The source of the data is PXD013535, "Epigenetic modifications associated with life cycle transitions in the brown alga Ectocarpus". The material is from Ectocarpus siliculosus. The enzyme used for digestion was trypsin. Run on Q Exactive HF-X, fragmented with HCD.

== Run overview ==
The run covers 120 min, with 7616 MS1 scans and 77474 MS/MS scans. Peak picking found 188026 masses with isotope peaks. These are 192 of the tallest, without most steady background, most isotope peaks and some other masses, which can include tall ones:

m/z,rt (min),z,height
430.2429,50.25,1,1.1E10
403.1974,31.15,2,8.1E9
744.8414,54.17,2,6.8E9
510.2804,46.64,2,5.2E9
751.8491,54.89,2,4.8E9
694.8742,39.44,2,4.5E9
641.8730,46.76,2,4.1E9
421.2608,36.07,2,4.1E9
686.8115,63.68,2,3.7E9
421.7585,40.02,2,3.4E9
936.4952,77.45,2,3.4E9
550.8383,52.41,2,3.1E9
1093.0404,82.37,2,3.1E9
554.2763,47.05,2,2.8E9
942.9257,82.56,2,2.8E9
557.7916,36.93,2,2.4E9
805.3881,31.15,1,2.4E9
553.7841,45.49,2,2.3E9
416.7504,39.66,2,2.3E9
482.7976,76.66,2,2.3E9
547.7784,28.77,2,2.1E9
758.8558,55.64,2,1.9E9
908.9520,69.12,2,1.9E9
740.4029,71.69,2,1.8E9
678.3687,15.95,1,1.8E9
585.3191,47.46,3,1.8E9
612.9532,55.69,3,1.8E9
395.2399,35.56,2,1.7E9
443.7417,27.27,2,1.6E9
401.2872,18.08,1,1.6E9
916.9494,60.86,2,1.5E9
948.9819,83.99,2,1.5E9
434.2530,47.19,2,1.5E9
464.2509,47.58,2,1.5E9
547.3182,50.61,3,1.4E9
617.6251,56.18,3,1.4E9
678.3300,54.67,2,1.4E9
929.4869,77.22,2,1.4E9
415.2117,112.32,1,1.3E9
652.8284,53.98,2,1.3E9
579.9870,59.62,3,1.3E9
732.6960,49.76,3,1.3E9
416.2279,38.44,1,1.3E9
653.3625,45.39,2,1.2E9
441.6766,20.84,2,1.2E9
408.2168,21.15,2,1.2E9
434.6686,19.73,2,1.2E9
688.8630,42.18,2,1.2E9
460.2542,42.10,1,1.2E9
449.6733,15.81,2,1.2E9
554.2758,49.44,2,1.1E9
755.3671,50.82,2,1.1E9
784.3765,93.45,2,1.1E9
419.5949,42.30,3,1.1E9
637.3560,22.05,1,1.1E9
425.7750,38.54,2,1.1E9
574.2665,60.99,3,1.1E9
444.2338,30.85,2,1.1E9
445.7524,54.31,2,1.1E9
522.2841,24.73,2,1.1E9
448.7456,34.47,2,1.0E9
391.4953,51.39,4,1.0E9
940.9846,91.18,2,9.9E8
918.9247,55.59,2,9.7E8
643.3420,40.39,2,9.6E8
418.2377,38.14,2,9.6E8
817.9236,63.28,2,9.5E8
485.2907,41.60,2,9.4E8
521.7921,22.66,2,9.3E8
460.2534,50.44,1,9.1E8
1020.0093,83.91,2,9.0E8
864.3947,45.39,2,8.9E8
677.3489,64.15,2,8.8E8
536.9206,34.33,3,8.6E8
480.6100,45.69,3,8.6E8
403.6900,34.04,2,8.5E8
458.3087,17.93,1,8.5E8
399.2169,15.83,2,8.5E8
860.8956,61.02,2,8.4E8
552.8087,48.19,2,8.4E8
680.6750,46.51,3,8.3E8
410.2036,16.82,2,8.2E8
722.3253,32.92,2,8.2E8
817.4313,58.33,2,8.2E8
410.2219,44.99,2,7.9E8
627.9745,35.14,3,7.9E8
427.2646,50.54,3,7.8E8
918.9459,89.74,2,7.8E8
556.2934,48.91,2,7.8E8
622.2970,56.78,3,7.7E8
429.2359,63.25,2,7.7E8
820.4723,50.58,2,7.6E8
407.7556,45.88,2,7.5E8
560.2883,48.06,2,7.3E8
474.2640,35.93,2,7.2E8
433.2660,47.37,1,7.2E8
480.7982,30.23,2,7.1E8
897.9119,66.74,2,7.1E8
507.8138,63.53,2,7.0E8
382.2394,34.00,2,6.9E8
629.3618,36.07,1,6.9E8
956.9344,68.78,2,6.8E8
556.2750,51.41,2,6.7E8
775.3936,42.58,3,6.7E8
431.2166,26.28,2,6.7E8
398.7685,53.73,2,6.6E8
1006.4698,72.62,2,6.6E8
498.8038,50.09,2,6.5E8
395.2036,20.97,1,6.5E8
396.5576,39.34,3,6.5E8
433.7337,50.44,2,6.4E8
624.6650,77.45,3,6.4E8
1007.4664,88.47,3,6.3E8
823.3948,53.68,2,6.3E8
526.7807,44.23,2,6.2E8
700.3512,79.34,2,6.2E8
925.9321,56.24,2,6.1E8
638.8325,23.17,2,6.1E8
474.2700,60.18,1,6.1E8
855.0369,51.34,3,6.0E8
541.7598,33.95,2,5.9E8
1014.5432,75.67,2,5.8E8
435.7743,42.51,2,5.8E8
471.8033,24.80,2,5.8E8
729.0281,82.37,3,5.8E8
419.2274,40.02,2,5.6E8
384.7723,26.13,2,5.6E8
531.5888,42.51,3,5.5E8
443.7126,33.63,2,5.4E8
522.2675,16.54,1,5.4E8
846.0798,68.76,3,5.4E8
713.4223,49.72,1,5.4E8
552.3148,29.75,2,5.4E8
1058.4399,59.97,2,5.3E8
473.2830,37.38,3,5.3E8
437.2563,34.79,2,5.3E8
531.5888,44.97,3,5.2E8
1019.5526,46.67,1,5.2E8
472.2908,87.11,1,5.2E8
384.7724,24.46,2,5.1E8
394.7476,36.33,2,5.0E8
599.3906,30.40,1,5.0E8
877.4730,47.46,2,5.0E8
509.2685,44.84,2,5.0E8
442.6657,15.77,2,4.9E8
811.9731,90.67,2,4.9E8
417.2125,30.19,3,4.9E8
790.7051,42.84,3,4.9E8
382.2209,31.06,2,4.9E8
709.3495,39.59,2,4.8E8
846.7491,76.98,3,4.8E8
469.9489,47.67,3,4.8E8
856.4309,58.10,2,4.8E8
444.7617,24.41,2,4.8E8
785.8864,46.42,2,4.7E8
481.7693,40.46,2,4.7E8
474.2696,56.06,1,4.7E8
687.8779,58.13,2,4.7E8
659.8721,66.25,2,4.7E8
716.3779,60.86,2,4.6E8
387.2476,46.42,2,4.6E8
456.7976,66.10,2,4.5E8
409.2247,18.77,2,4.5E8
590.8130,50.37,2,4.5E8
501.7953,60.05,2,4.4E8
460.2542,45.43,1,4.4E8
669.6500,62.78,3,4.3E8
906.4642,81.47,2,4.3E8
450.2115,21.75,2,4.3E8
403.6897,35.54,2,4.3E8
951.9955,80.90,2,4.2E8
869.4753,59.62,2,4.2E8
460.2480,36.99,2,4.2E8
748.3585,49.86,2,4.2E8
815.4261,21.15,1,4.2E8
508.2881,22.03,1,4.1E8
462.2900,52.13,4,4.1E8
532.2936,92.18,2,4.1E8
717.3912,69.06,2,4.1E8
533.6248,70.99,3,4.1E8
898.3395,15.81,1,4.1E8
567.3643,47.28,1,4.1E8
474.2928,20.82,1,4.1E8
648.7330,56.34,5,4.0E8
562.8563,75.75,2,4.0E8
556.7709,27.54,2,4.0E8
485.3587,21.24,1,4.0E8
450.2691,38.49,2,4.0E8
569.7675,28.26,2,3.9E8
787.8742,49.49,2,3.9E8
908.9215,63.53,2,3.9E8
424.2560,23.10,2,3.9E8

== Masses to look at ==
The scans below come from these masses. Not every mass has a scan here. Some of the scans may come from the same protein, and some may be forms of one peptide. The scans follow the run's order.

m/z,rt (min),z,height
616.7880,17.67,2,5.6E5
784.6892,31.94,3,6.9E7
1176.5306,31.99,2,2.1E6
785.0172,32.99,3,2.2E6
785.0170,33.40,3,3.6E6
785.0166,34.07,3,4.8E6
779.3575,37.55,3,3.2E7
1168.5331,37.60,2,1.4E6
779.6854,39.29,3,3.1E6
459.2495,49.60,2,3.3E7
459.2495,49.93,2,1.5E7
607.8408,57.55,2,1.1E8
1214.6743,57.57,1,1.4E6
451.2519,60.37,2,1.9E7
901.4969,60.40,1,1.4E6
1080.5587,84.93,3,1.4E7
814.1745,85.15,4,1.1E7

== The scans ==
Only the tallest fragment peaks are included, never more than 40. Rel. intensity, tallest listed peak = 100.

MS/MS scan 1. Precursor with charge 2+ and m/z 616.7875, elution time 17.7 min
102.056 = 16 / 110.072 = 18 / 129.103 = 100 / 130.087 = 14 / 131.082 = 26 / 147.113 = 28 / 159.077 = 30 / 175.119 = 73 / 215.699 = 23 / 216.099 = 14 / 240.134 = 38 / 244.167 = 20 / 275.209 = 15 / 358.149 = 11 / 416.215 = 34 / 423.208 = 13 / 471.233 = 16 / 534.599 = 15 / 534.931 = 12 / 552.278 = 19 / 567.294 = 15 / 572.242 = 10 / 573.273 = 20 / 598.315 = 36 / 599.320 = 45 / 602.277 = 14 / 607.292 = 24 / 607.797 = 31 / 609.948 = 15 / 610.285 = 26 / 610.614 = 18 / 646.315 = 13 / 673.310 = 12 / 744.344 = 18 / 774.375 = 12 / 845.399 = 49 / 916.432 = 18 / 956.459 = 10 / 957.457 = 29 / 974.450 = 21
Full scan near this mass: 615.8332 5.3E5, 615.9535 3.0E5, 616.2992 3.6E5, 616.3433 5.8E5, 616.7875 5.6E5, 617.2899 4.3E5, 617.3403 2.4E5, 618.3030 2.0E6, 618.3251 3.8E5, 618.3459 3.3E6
Best candidate: SAGTATAMNSGHK (prob. 99%)
From: alkaline phosphatase (Esi_0002_0097, D7FQ12)
Peak identities: 129.103 y1-H2O | 845.399 y8 | 159.077 b2 | 147.113 y1 | 131.082 a2 | 573.273 y12 2+ | 110.072 immonium H | 916.432 y9 | 744.344 y7 | 130.087 y1-NH3 | 216.099 b3 | 673.310 y6

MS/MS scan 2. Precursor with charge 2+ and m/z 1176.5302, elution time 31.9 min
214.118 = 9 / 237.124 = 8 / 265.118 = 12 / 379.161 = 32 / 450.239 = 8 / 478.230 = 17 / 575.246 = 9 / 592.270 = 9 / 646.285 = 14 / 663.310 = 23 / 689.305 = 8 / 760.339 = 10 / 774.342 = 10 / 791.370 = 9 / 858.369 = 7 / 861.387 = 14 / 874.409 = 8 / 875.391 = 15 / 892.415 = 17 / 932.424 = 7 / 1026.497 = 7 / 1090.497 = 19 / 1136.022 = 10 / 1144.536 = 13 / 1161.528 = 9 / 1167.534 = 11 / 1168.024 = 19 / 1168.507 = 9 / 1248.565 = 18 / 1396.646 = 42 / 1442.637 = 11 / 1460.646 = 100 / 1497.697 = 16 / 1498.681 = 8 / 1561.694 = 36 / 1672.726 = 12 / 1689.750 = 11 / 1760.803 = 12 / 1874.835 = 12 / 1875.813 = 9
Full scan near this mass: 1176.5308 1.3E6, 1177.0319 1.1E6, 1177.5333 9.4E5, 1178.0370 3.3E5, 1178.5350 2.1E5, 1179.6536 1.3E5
Best candidate: TYNVNAQTPDSAGTATAM(ox)NSGHK (prob. 99%)
From: alkaline phosphatase (Esi_0002_0097, D7FQ12)
Peak identities: 1460.646 y15 | 1396.646 y15-CH4SO | 1561.694 y16 | 379.161 b3 | 663.310 b6 | 1168.024 precursor-NH3 2+ | 1090.497 y11 | 1248.565 y13 | 478.230 b4 | 892.415 b8 | 1497.697 y16-CH4SO | 875.391 b8-NH3 | 861.387 y8 | 646.285 b6-NH3 | 1144.536 precursor-CH4SO 2+ | 1672.726 y17-NH3 | 1874.835 y19 | 1760.803 y18 | 265.118 b2 | 1689.750 y17 | 1442.637 y15-H2O | 1167.534 precursor-H2O 2+ | 760.339 y7 | 774.342 b7-NH3 | 575.246 b5-NH3 | 791.370 b7 | 592.270 b5 | 1161.528 y12 | 214.118 int. NV | 689.305 y6 | 874.409 b8-H2O | 237.124 a2 | 1026.497 y11-CH4SO | 932.424 y9

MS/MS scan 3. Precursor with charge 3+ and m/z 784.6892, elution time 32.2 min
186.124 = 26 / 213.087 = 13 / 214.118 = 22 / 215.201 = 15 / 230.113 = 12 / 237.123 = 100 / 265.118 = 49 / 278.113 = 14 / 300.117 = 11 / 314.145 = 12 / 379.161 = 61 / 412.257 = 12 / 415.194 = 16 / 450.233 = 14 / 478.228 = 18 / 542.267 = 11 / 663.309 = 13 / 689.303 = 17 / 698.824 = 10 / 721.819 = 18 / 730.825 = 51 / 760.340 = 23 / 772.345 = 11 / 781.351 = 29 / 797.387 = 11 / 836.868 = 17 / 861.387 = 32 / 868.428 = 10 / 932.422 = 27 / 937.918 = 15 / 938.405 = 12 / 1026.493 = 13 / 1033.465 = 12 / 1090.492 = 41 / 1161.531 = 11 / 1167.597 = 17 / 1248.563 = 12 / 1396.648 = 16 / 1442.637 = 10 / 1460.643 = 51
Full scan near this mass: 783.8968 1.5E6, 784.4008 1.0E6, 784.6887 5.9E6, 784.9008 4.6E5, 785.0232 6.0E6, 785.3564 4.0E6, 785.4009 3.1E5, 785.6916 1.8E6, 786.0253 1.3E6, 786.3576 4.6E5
The same neutral mass as scan 2, at another charge and at about the same time. Recurring here: scan 2's y6, y7, y8, y9, y11, y12, y13 and y15.
Best candidate: TYNVNAQTPDSAGTATAM(ox)NSGHK (prob. 99%)
From: alkaline phosphatase (Esi_0002_0097, D7FQ12)
Peak identities: 237.123 a2 | 379.161 b3 | 730.825 y15 2+ | 1460.643 y15 | 265.118 b2 | 1090.492 y11 | 861.387 y8 | 781.351 y16 2+ | 932.422 y9 | 186.124 int. NV-CO | 760.340 y7 | 214.118 int. NV | 721.819 y15-H2O 2+ | 478.228 b4 | 689.303 y6 | 836.868 y17-NH3 2+ | 415.194 int. NAQT | 1396.648 y15-CH4SO | 937.918 y19 2+ | 278.113 int. YN | 450.233 a4 | 1026.493 y11-CH4SO | 663.309 b6 | 213.087 int. PD | 1033.465 y10 | 230.113 int. QT | 314.145 int. NAQ | 1248.563 y13 | 797.387 y8-CH4SO | 1161.531 y12 | 300.117 int. PDS | 542.267 y5 | 772.345 y16-H2O 2+ | 868.428 y9-CH4SO | 698.824 y15-CH4SO 2+ | 1442.637 y15-H2O

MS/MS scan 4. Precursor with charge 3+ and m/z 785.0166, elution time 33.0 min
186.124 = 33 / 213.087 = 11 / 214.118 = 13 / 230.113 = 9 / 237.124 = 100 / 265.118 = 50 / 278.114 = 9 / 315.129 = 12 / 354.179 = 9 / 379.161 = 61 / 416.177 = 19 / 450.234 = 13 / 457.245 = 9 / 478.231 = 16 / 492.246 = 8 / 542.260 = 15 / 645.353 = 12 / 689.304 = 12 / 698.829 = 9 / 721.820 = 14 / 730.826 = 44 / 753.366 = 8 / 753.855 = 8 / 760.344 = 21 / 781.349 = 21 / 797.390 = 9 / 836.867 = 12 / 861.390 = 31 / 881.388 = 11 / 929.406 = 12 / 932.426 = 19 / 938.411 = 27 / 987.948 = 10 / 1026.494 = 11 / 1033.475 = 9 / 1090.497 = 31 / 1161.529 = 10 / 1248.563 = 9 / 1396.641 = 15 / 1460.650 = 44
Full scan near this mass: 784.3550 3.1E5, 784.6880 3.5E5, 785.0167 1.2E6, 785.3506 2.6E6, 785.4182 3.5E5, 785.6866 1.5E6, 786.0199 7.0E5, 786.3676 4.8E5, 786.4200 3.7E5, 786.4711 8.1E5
Compared with scan 2, this peptide measures about 0.98 Da heavier. Recurring here: that scan's y6, y7, y8, y9, y11, y12, y13 and y15.
Best candidate: TYNVNAQ(deam)TPDSAGTATAM(ox)NSGHK (prob. 75%); alternatively TYNVN(deam)AQTPDSAGTATAM(ox)NSGHK (prob. 15%)
Too few site-determining ions to place the modification firmly.
From: alkaline phosphatase (Esi_0002_0097, D7FQ12)
Peak identities (first sequence): 237.124 a2 | 379.161 b3 | 265.118 b2 | 730.826 y15 2+ | 1460.650 y15 | 186.124 int. NV-CO | 861.390 y8 | 1090.497 y11 | 938.411 y19 2+ | 781.349 y16 2+ | 760.344 y7 | 932.426 y9 | 416.177 int. NAQ(deam)T | 478.231 b4 | 1396.641 y15-CH4SO | 721.820 y15-H2O 2+ | 214.118 int. NV | 450.234 a4 | 315.129 int. NAQ(deam) | 836.867 y17-H2O 2+ | 929.406 y19-H2O 2+ | 689.304 y6 | 1026.494 y11-CH4SO | 881.388 y18 2+ | 213.087 int. PD | 1161.529 y12 | 987.948 y20 2+ | 230.113 int. AGT | 1033.475 y10 | 797.390 y8-CH4SO | 278.114 int. YN | 698.829 y15-CH4SO 2+ | 1248.563 y13

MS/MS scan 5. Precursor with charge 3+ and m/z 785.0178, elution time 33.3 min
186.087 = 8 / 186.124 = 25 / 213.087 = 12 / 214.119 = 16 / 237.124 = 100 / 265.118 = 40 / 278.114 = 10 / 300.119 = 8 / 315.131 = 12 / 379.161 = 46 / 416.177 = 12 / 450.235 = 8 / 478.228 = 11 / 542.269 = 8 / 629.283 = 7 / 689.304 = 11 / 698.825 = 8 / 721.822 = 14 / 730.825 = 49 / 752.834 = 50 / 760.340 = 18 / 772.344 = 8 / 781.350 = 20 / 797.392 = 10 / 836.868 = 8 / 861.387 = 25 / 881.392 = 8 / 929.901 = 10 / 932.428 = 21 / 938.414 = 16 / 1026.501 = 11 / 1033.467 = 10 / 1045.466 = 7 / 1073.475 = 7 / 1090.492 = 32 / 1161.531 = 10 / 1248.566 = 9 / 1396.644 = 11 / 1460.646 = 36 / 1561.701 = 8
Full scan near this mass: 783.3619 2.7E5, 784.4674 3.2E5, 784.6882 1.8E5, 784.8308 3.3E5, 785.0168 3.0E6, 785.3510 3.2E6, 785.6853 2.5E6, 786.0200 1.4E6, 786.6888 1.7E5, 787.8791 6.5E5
Compared with scan 2, this peptide measures about 0.99 Da heavier. The peaks in common include that scan's y7, y8, y9, y11, y12, y13, y15 and y16.
Best candidate: TYNVNAQ(deam)TPDSAGTATAM(ox)NSGHK (prob. 70%); alternatively TYNVN(deam)AQTPDSAGTATAM(ox)NSGHK (prob. 25%)
Too few site-determining ions to place the modification firmly.
From: alkaline phosphatase (Esi_0002_0097, D7FQ12)
Peak identities (first sequence): 237.124 a2 | 730.825 y15 2+ | 379.161 b3 | 265.118 b2 | 1460.646 y15 | 1090.492 y11 | 186.124 int. NV-CO | 861.387 y8 | 932.428 y9 | 781.350 y16 2+ | 760.340 y7 | 938.414 y19 2+ | 214.119 int. NV | 721.822 y15-H2O 2+ | 416.177 int. NAQ(deam)T | 315.131 int. NAQ(deam) | 213.087 int. PD | 478.228 b4 | 1396.644 y15-CH4SO | 1026.501 y11-CH4SO | 689.304 y6 | 929.901 y19-NH3 2+ | 797.392 y8-CH4SO | 278.114 int. YN | 1033.467 y10 | 1161.531 y12 | 1248.566 y13 | 772.344 y16-H2O 2+ | 836.868 y17-H2O 2+ | 698.825 y15-CH4SO 2+ | 450.235 a4 | 881.392 y18 2+ | 186.087 int. NA | 300.119 int. PDS | 1561.701 y16 | 542.269 y5 | 1073.475 y11-NH3

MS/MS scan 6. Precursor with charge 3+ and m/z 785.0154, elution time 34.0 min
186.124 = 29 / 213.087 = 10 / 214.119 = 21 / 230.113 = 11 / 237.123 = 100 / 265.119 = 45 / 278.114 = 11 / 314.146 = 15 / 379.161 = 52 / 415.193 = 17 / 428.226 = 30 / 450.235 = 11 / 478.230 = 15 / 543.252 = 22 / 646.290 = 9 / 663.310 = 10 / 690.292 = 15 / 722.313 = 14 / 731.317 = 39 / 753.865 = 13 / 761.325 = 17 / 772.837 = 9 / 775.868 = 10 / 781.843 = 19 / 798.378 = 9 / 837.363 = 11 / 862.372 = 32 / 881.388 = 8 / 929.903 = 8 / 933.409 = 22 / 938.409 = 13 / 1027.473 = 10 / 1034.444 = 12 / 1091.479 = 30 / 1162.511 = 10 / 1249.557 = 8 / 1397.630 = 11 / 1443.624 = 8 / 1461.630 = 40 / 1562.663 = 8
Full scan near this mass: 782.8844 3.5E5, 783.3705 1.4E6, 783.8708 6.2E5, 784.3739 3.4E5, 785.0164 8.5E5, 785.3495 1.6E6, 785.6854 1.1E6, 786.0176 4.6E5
Compared with scan 2, the neutral mass is about 0.98 Da heavier. Shared peaks include scan 2's b2, b3, b4 and b6. Moved by the same mass: that scan's y6 to 690.292, y7 to 761.325, y8 to 862.372, y9 to 933.409, y11 to 1091.479.
Best candidate: TYNVNAQTPDSAGTATAM(ox)N(deam)SGHK (prob. 99%)
From: alkaline phosphatase (Esi_0002_0097, D7FQ12)
Peak identities: 237.123 a2 | 379.161 b3 | 265.119 b2 | 1461.630 y15 | 731.317 y15 2+ | 862.372 y8 | 1091.479 y11 | 428.226 y4 | 186.124 int. NV-CO | 933.409 y9 | 543.252 y5 | 214.119 int. NV | 781.843 y16 2+ | 761.325 y7 | 415.193 int. NAQT | 478.230 b4 | 690.292 y6 | 314.146 int. NAQ | 722.313 y15-H2O 2+ | 938.409 y19 2+ | 837.363 y17-NH3 2+ | 230.113 int. QT | 450.235 a4 | 278.114 int. YN | 1397.630 y15-CH4SO | 1027.473 y11-CH4SO | 663.310 b6 | 1162.511 y12 | 213.087 int. PD | 798.378 y8-CH4SO | 772.837 y16-H2O 2+ | 646.290 b6-NH3 | 1562.663 y16 | 881.388 y18 2+ | 1443.624 y15-H2O | 1249.557 y13 | 929.903 y19-NH3 2+

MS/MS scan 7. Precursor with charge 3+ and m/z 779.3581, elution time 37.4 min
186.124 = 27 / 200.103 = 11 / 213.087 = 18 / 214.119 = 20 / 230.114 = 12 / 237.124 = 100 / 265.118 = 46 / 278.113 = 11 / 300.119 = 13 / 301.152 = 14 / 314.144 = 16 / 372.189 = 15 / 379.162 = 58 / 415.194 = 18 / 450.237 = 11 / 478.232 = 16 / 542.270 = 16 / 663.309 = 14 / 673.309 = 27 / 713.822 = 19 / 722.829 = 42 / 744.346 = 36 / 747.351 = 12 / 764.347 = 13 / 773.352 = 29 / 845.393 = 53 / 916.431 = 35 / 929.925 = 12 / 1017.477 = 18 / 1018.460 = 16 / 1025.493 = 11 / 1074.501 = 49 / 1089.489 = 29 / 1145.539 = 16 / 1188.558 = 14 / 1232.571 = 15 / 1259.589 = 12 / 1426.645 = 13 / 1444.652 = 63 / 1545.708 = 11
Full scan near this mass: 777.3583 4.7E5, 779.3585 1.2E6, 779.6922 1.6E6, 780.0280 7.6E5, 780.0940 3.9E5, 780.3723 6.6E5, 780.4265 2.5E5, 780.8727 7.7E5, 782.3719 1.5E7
Compared with scan 3, the neutral mass is about 15.99 Da lighter. The peaks in common include that scan's b2, b3, b4, b6 and y5. Moved by the same mass: scan 3's y6 to 673.309, y7 to 744.346, y8 to 845.393, y9 to 916.431, y10 to 1017.477.
Best candidate: TYNVNAQTPDSAGTATAMNSGHK (prob. 99%)
From: alkaline phosphatase (Esi_0002_0097, D7FQ12)
Peak identities: 237.124 a2 | 1444.652 y15 | 379.162 b3 | 845.393 y8 | 1074.501 y11 | 265.118 b2 | 722.829 y15 2+ | 744.346 y7 | 916.431 y9 | 773.352 y16 2+ | 673.309 y6 | 186.124 int. NV-CO | 214.119 int. NV | 713.822 y15-H2O 2+ | 1017.477 y10 | 415.194 int. NAQT | 213.087 int. PD | 542.270 y5 | 1145.539 y12 | 478.232 b4 | 314.144 int. NAQ | 1232.571 y13 | 301.152 int. AQT | 663.309 b6 | 300.119 int. PDS | 1426.645 y15-H2O | 764.347 y16-H2O 2+ | 929.925 y19 2+ | 230.114 int. QT | 200.103 int. AQ | 450.237 a4 | 278.113 int. YN | 1545.708 y16

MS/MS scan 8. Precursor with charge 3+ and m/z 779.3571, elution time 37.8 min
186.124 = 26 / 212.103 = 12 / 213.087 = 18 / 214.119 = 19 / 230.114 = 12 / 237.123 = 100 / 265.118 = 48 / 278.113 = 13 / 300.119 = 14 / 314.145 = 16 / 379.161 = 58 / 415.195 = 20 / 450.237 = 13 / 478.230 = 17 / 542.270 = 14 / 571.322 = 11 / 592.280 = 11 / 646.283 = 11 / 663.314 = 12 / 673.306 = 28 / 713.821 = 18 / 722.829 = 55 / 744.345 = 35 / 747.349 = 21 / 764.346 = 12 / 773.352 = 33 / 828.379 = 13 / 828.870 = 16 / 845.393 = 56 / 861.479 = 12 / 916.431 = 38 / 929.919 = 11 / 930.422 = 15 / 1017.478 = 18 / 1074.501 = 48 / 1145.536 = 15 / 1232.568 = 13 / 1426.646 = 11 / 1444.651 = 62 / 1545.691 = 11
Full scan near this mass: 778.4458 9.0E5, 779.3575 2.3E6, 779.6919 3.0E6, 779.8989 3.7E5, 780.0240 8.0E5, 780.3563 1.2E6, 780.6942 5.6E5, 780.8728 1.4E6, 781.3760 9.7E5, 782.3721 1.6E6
Same precursor as scan 7 and at about the same time. Recurring here: that scan's y11, y12, y13, y15, y15 2+, y16, y16 2+ and y19 2+.
Best candidate: TYNVNAQTPDSAGTATAMNSGHK (prob. 99%)
From: alkaline phosphatase (Esi_0002_0097, D7FQ12)
Peak identities: 237.123 a2 | 1444.651 y15 | 379.161 b3 | 845.393 y8 | 722.829 y15 2+ | 265.118 b2 | 1074.501 y11 | 916.431 y9 | 744.345 y7 | 773.352 y16 2+ | 673.306 y6 | 186.124 int. NV-CO | 415.195 int. NAQT | 214.119 int. NV | 713.821 y15-H2O 2+ | 1017.478 y10 | 213.087 int. PD | 478.230 b4 | 314.145 int. NAQ | 828.870 y17-NH3 2+ | 930.422 y19 2+ iso1 | 1145.536 y12 | 542.270 y5 | 300.119 int. PDS | 450.237 a4 | 1232.568 y13 | 278.113 int. YN | 764.346 y16-H2O 2+ | 663.314 b6 | 212.103 int. QT-H2O | 230.114 int. QT | 1545.691 y16 | 1426.646 y15-H2O | 929.919 y19 2+ | 646.283 b6-NH3

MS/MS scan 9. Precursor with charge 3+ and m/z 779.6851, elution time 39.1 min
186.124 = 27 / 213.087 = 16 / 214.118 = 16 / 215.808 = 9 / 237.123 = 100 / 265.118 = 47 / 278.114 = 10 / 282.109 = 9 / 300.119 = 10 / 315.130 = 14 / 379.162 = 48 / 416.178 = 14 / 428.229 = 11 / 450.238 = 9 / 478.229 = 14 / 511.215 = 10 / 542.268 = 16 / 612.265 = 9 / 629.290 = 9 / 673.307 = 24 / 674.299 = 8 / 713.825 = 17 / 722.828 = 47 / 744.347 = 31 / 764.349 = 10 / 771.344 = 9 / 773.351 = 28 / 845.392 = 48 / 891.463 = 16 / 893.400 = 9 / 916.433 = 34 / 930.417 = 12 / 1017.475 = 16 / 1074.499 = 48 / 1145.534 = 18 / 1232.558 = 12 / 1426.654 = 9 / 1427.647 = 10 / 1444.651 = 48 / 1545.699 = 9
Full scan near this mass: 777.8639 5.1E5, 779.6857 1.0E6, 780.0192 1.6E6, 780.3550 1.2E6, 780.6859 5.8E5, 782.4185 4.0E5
Against scan 7, the neutral mass is about 0.98 Da heavier. Shared peaks include that scan's y10, y11, y12, y13, y15, y15 2+, y16 and y16 2+. Shifted by that mass, divided by the ion's charge: scan 7's y19 2+ to 930.417.
Best candidate: TYNVN(deam)AQTPDSAGTATAMNSGHK (prob. 70%); alternatively TYNVNAQ(deam)TPDSAGTATAMNSGHK (prob. 30%)
Too few site-determining ions to place the modification firmly.
From: alkaline phosphatase (Esi_0002_0097, D7FQ12)
Peak identities (first sequence): 237.123 a2 | 1444.651 y15 | 845.392 y8 | 1074.499 y11 | 379.162 b3 | 265.118 b2 | 722.828 y15 2+ | 916.433 y9 | 744.347 y7 | 773.351 y16 2+ | 186.124 int. NV-CO | 673.307 y6 | 1145.534 y12 | 713.825 y15-H2O 2+ | 214.118 int. NV | 213.087 int. PD | 1017.475 y10 | 542.268 y5 | 478.229 b4 | 315.130 int. N(deam)AQ | 416.178 int. N(deam)AQT | 1232.558 y13 | 930.417 y19 2+ | 428.229 y4 | 764.349 y16-H2O 2+ | 1427.647 y15-H2O iso1 | 278.114 int. YN | 300.119 int. PDS | 450.238 a4 | 282.109 int. PDS-H2O | 1545.699 y16 | 1426.654 y15-H2O | 893.400 b8 | 674.299 y14 2+

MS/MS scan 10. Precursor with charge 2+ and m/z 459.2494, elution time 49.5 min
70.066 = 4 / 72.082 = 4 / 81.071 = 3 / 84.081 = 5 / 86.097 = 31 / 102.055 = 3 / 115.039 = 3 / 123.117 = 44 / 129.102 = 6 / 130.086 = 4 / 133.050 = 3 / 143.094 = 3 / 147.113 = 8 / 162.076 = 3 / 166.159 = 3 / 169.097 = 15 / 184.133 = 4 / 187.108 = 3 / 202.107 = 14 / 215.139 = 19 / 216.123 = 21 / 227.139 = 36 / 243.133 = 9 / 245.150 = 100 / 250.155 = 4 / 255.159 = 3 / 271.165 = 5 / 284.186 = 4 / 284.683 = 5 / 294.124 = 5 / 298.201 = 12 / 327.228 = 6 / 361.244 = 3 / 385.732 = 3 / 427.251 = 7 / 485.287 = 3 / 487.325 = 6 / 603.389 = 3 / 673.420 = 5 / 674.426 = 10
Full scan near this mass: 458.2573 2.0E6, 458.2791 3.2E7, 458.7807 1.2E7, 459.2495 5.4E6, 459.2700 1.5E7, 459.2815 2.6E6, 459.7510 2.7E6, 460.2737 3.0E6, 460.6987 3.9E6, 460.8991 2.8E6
Best candidate: M(ox)PWAGLVK (prob. 90%)
From: alkaline phosphatase (Esi_0002_0097, D7FQ12)
Peak identities: 86.097 immonium L/I | 147.113 y1 | 427.251 precursor-CH4SO 2+ | 129.102 y1-H2O | 487.325 y5 | 84.081 immonium K-NH3 | 130.086 y1-NH3 | 70.066 immonium P | 72.082 immonium V | 385.732 y7 2+

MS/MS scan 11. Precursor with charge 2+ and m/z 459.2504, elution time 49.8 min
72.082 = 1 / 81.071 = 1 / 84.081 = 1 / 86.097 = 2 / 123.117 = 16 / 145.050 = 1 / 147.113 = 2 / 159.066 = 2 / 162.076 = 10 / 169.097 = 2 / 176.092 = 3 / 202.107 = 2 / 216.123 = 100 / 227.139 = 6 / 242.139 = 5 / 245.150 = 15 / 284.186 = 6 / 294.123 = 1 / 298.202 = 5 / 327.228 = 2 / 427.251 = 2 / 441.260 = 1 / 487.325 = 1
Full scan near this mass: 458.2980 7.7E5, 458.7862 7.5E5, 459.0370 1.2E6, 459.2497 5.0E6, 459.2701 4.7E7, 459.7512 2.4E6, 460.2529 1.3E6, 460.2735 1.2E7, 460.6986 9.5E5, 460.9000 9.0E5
Best candidate: M(ox)PWAGLVK (prob. 90%)
From: alkaline phosphatase (Esi_0002_0097, D7FQ12)
Peak identities: 147.113 y1 | 427.251 precursor-CH4SO 2+ | 86.097 immonium L/I | 72.082 immonium V | 84.081 immonium K-NH3 | 487.325 y5

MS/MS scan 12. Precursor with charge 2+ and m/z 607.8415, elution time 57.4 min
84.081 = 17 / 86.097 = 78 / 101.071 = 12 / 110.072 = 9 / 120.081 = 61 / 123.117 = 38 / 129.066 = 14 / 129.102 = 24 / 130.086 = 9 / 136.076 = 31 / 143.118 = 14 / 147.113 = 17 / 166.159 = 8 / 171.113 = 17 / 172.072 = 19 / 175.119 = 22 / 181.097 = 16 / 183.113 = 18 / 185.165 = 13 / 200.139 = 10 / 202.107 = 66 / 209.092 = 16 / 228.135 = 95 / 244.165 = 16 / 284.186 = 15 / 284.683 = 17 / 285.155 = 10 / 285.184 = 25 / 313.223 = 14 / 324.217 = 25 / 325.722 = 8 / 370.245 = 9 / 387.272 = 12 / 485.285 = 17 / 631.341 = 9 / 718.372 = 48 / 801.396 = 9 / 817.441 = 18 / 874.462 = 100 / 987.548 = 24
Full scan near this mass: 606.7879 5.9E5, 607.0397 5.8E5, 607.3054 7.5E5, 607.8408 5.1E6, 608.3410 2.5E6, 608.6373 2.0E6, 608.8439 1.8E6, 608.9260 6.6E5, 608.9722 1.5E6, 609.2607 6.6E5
Best candidate: AGVIGVSEDVIR (prob. 99%)
From: alkaline phosphatase (Esi_0002_0097, D7FQ12)
Peak identities: 874.462 y8 | 228.135 b3 | 86.097 immonium L/I | 718.372 y6 | 987.548 y9 | 175.119 y1 | 817.441 y7 | 171.113 int. IG | 129.066 b2 | 143.118 int. IG-CO | 387.272 y3 | 101.071 a2 | 200.139 a3 | 370.245 y3-NH3 | 631.341 y5

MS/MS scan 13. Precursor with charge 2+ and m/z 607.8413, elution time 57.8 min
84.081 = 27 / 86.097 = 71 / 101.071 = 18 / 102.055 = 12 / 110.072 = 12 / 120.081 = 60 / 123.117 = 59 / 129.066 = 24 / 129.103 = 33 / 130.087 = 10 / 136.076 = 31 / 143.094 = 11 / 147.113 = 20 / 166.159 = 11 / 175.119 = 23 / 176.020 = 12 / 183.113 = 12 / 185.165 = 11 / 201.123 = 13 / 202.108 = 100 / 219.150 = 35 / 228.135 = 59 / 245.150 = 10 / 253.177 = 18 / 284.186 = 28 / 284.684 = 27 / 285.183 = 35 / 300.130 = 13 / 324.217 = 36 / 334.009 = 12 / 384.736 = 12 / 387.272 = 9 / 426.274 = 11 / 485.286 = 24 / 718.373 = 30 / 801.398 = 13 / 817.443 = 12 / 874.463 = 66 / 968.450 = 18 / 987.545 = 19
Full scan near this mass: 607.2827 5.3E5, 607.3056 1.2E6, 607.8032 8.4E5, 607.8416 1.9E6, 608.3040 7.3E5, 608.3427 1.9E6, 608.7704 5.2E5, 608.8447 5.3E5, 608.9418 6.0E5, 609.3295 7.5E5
The same precursor as scan 12 and at about the same time. Recurring here: scan 12's b2, b3, y1, y3, y6, y7, y8 and y9.
Best candidate: AGVIGVSEDVIR (prob. 99%)
From: alkaline phosphatase (Esi_0002_0097, D7FQ12)
Peak identities: 86.097 immonium L/I | 874.463 y8 | 228.135 b3 | 718.373 y6 | 129.066 b2 | 175.119 y1 | 987.545 y9 | 101.071 a2 | 102.055 immonium E | 817.443 y7 | 387.272 y3

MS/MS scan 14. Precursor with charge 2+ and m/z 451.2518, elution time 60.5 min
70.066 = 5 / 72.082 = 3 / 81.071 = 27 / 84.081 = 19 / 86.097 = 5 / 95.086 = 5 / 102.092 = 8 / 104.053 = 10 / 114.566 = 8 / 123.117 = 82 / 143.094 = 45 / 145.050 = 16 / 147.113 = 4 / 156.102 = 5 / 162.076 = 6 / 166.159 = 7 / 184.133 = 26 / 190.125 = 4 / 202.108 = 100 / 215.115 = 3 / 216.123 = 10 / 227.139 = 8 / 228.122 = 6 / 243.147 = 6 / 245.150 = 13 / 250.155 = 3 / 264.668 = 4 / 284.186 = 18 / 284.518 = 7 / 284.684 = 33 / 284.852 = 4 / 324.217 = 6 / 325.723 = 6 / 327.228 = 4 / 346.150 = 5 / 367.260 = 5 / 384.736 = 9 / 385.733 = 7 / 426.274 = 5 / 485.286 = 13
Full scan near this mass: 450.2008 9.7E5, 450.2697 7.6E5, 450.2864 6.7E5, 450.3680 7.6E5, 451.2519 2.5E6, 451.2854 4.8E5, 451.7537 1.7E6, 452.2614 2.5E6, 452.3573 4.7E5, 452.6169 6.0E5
Best candidate: MPWAGLVK (prob. 90%)
From: alkaline phosphatase (Esi_0002_0097, D7FQ12)
Peak identities: 84.081 immonium K-NH3 | 104.053 immonium M | 385.733 y7 2+ | 70.066 immonium P | 86.097 immonium L/I | 147.113 y1 | 72.082 immonium V

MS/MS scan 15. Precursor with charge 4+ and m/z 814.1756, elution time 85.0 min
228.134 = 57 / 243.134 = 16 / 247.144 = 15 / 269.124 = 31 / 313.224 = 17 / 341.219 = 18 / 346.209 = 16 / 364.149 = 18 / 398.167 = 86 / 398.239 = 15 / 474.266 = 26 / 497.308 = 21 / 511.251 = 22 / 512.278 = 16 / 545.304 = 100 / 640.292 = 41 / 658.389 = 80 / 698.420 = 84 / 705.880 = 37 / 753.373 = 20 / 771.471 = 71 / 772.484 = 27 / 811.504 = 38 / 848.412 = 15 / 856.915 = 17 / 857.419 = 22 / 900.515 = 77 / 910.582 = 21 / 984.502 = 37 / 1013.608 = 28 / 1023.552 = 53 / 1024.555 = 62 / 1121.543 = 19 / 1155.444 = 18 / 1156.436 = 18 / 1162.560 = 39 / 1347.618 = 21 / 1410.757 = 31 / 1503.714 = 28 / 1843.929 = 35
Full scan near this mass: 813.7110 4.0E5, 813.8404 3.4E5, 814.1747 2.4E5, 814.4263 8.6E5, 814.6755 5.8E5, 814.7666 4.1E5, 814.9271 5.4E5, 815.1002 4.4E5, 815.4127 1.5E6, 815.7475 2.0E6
Best candidate: unidentified

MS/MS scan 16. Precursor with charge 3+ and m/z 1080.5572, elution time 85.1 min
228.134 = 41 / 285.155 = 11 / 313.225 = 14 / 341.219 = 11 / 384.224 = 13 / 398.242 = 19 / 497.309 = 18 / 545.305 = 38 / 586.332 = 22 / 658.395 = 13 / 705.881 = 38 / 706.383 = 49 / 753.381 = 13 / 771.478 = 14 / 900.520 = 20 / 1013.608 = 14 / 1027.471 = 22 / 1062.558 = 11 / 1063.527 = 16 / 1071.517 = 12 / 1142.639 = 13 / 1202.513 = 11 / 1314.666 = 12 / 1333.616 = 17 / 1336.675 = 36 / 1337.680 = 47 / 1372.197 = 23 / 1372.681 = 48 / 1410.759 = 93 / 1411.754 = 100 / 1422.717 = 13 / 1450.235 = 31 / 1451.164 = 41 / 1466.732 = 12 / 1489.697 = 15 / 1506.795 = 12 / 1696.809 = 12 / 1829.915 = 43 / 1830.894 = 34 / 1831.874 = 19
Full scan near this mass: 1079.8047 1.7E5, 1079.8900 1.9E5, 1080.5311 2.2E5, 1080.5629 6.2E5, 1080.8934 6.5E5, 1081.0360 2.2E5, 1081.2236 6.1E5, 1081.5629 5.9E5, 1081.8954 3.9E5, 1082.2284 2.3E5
Best candidate: AGVIGVSEDVIRGDC(cam)STLPGNELELIAQQAK (prob. 90%)
From: alkaline phosphatase (Esi_0002_0097, D7FQ12)
Peak identities: 1411.754 y13 iso1 | 1410.759 y13 | 706.383 y13 2+ iso1 | 1829.915 b18 | 228.134 b3 | 545.305 y5 | 705.881 y13 2+ | 1450.235 y27 2+ | 1372.197 y25 2+ | 900.520 y8 | 398.242 b5 | 497.309 b6 | 771.478 y7 | 313.225 a4 | 1013.608 y9 | 658.395 y6 | 1142.639 y10 | 1506.795 y28 2+ | 341.219 b4

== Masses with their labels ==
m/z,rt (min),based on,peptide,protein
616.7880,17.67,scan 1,SAGTATAMNSGHK,alkaline phosphatase (D7FQ12)
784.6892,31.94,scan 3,TYNVNAQTPDSAGTATAM(ox)NSGHK,alkaline phosphatase (D7FQ12)
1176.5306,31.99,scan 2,TYNVNAQTPDSAGTATAM(ox)NSGHK,alkaline phosphatase (D7FQ12)
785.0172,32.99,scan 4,TYNVNAQ(deam)TPDSAGTATAM(ox)NSGHK (site uncertain),alkaline phosphatase (D7FQ12)
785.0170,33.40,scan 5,TYNVNAQ(deam)TPDSAGTATAM(ox)NSGHK (site uncertain),alkaline phosphatase (D7FQ12)
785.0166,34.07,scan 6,TYNVNAQTPDSAGTATAM(ox)N(deam)SGHK,alkaline phosphatase (D7FQ12)
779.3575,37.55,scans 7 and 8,TYNVNAQTPDSAGTATAMNSGHK,alkaline phosphatase (D7FQ12)
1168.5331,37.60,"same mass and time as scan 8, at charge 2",TYNVNAQTPDSAGTATAMNSGHK,alkaline phosphatase (D7FQ12)
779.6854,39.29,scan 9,TYNVN(deam)AQTPDSAGTATAMNSGHK (site uncertain),alkaline phosphatase (D7FQ12)
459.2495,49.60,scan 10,M(ox)PWAGLVK,alkaline phosphatase (D7FQ12)
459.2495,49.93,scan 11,M(ox)PWAGLVK,alkaline phosphatase (D7FQ12)
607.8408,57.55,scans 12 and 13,AGVIGVSEDVIR,alkaline phosphatase (D7FQ12)
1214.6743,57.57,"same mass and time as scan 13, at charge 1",AGVIGVSEDVIR,alkaline phosphatase (D7FQ12)
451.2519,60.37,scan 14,MPWAGLVK,alkaline phosphatase (D7FQ12)
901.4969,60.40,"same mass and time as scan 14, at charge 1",MPWAGLVK,alkaline phosphatase (D7FQ12)
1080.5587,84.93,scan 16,AGVIGVSEDVIRGDC(cam)STLPGNELELIAQQAK,alkaline phosphatase (D7FQ12)
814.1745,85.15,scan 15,unknown,-

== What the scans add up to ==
- Scans 1, 2, 3, 4, 5, 6, 7, 8, 9, 10, 11, 12, 13, 14 and 16: 5 peptides of alkaline phosphatase (Esi_0002_0097, D7FQ12). These scans cover residues 87-117 and 120-150 of its 511 residues.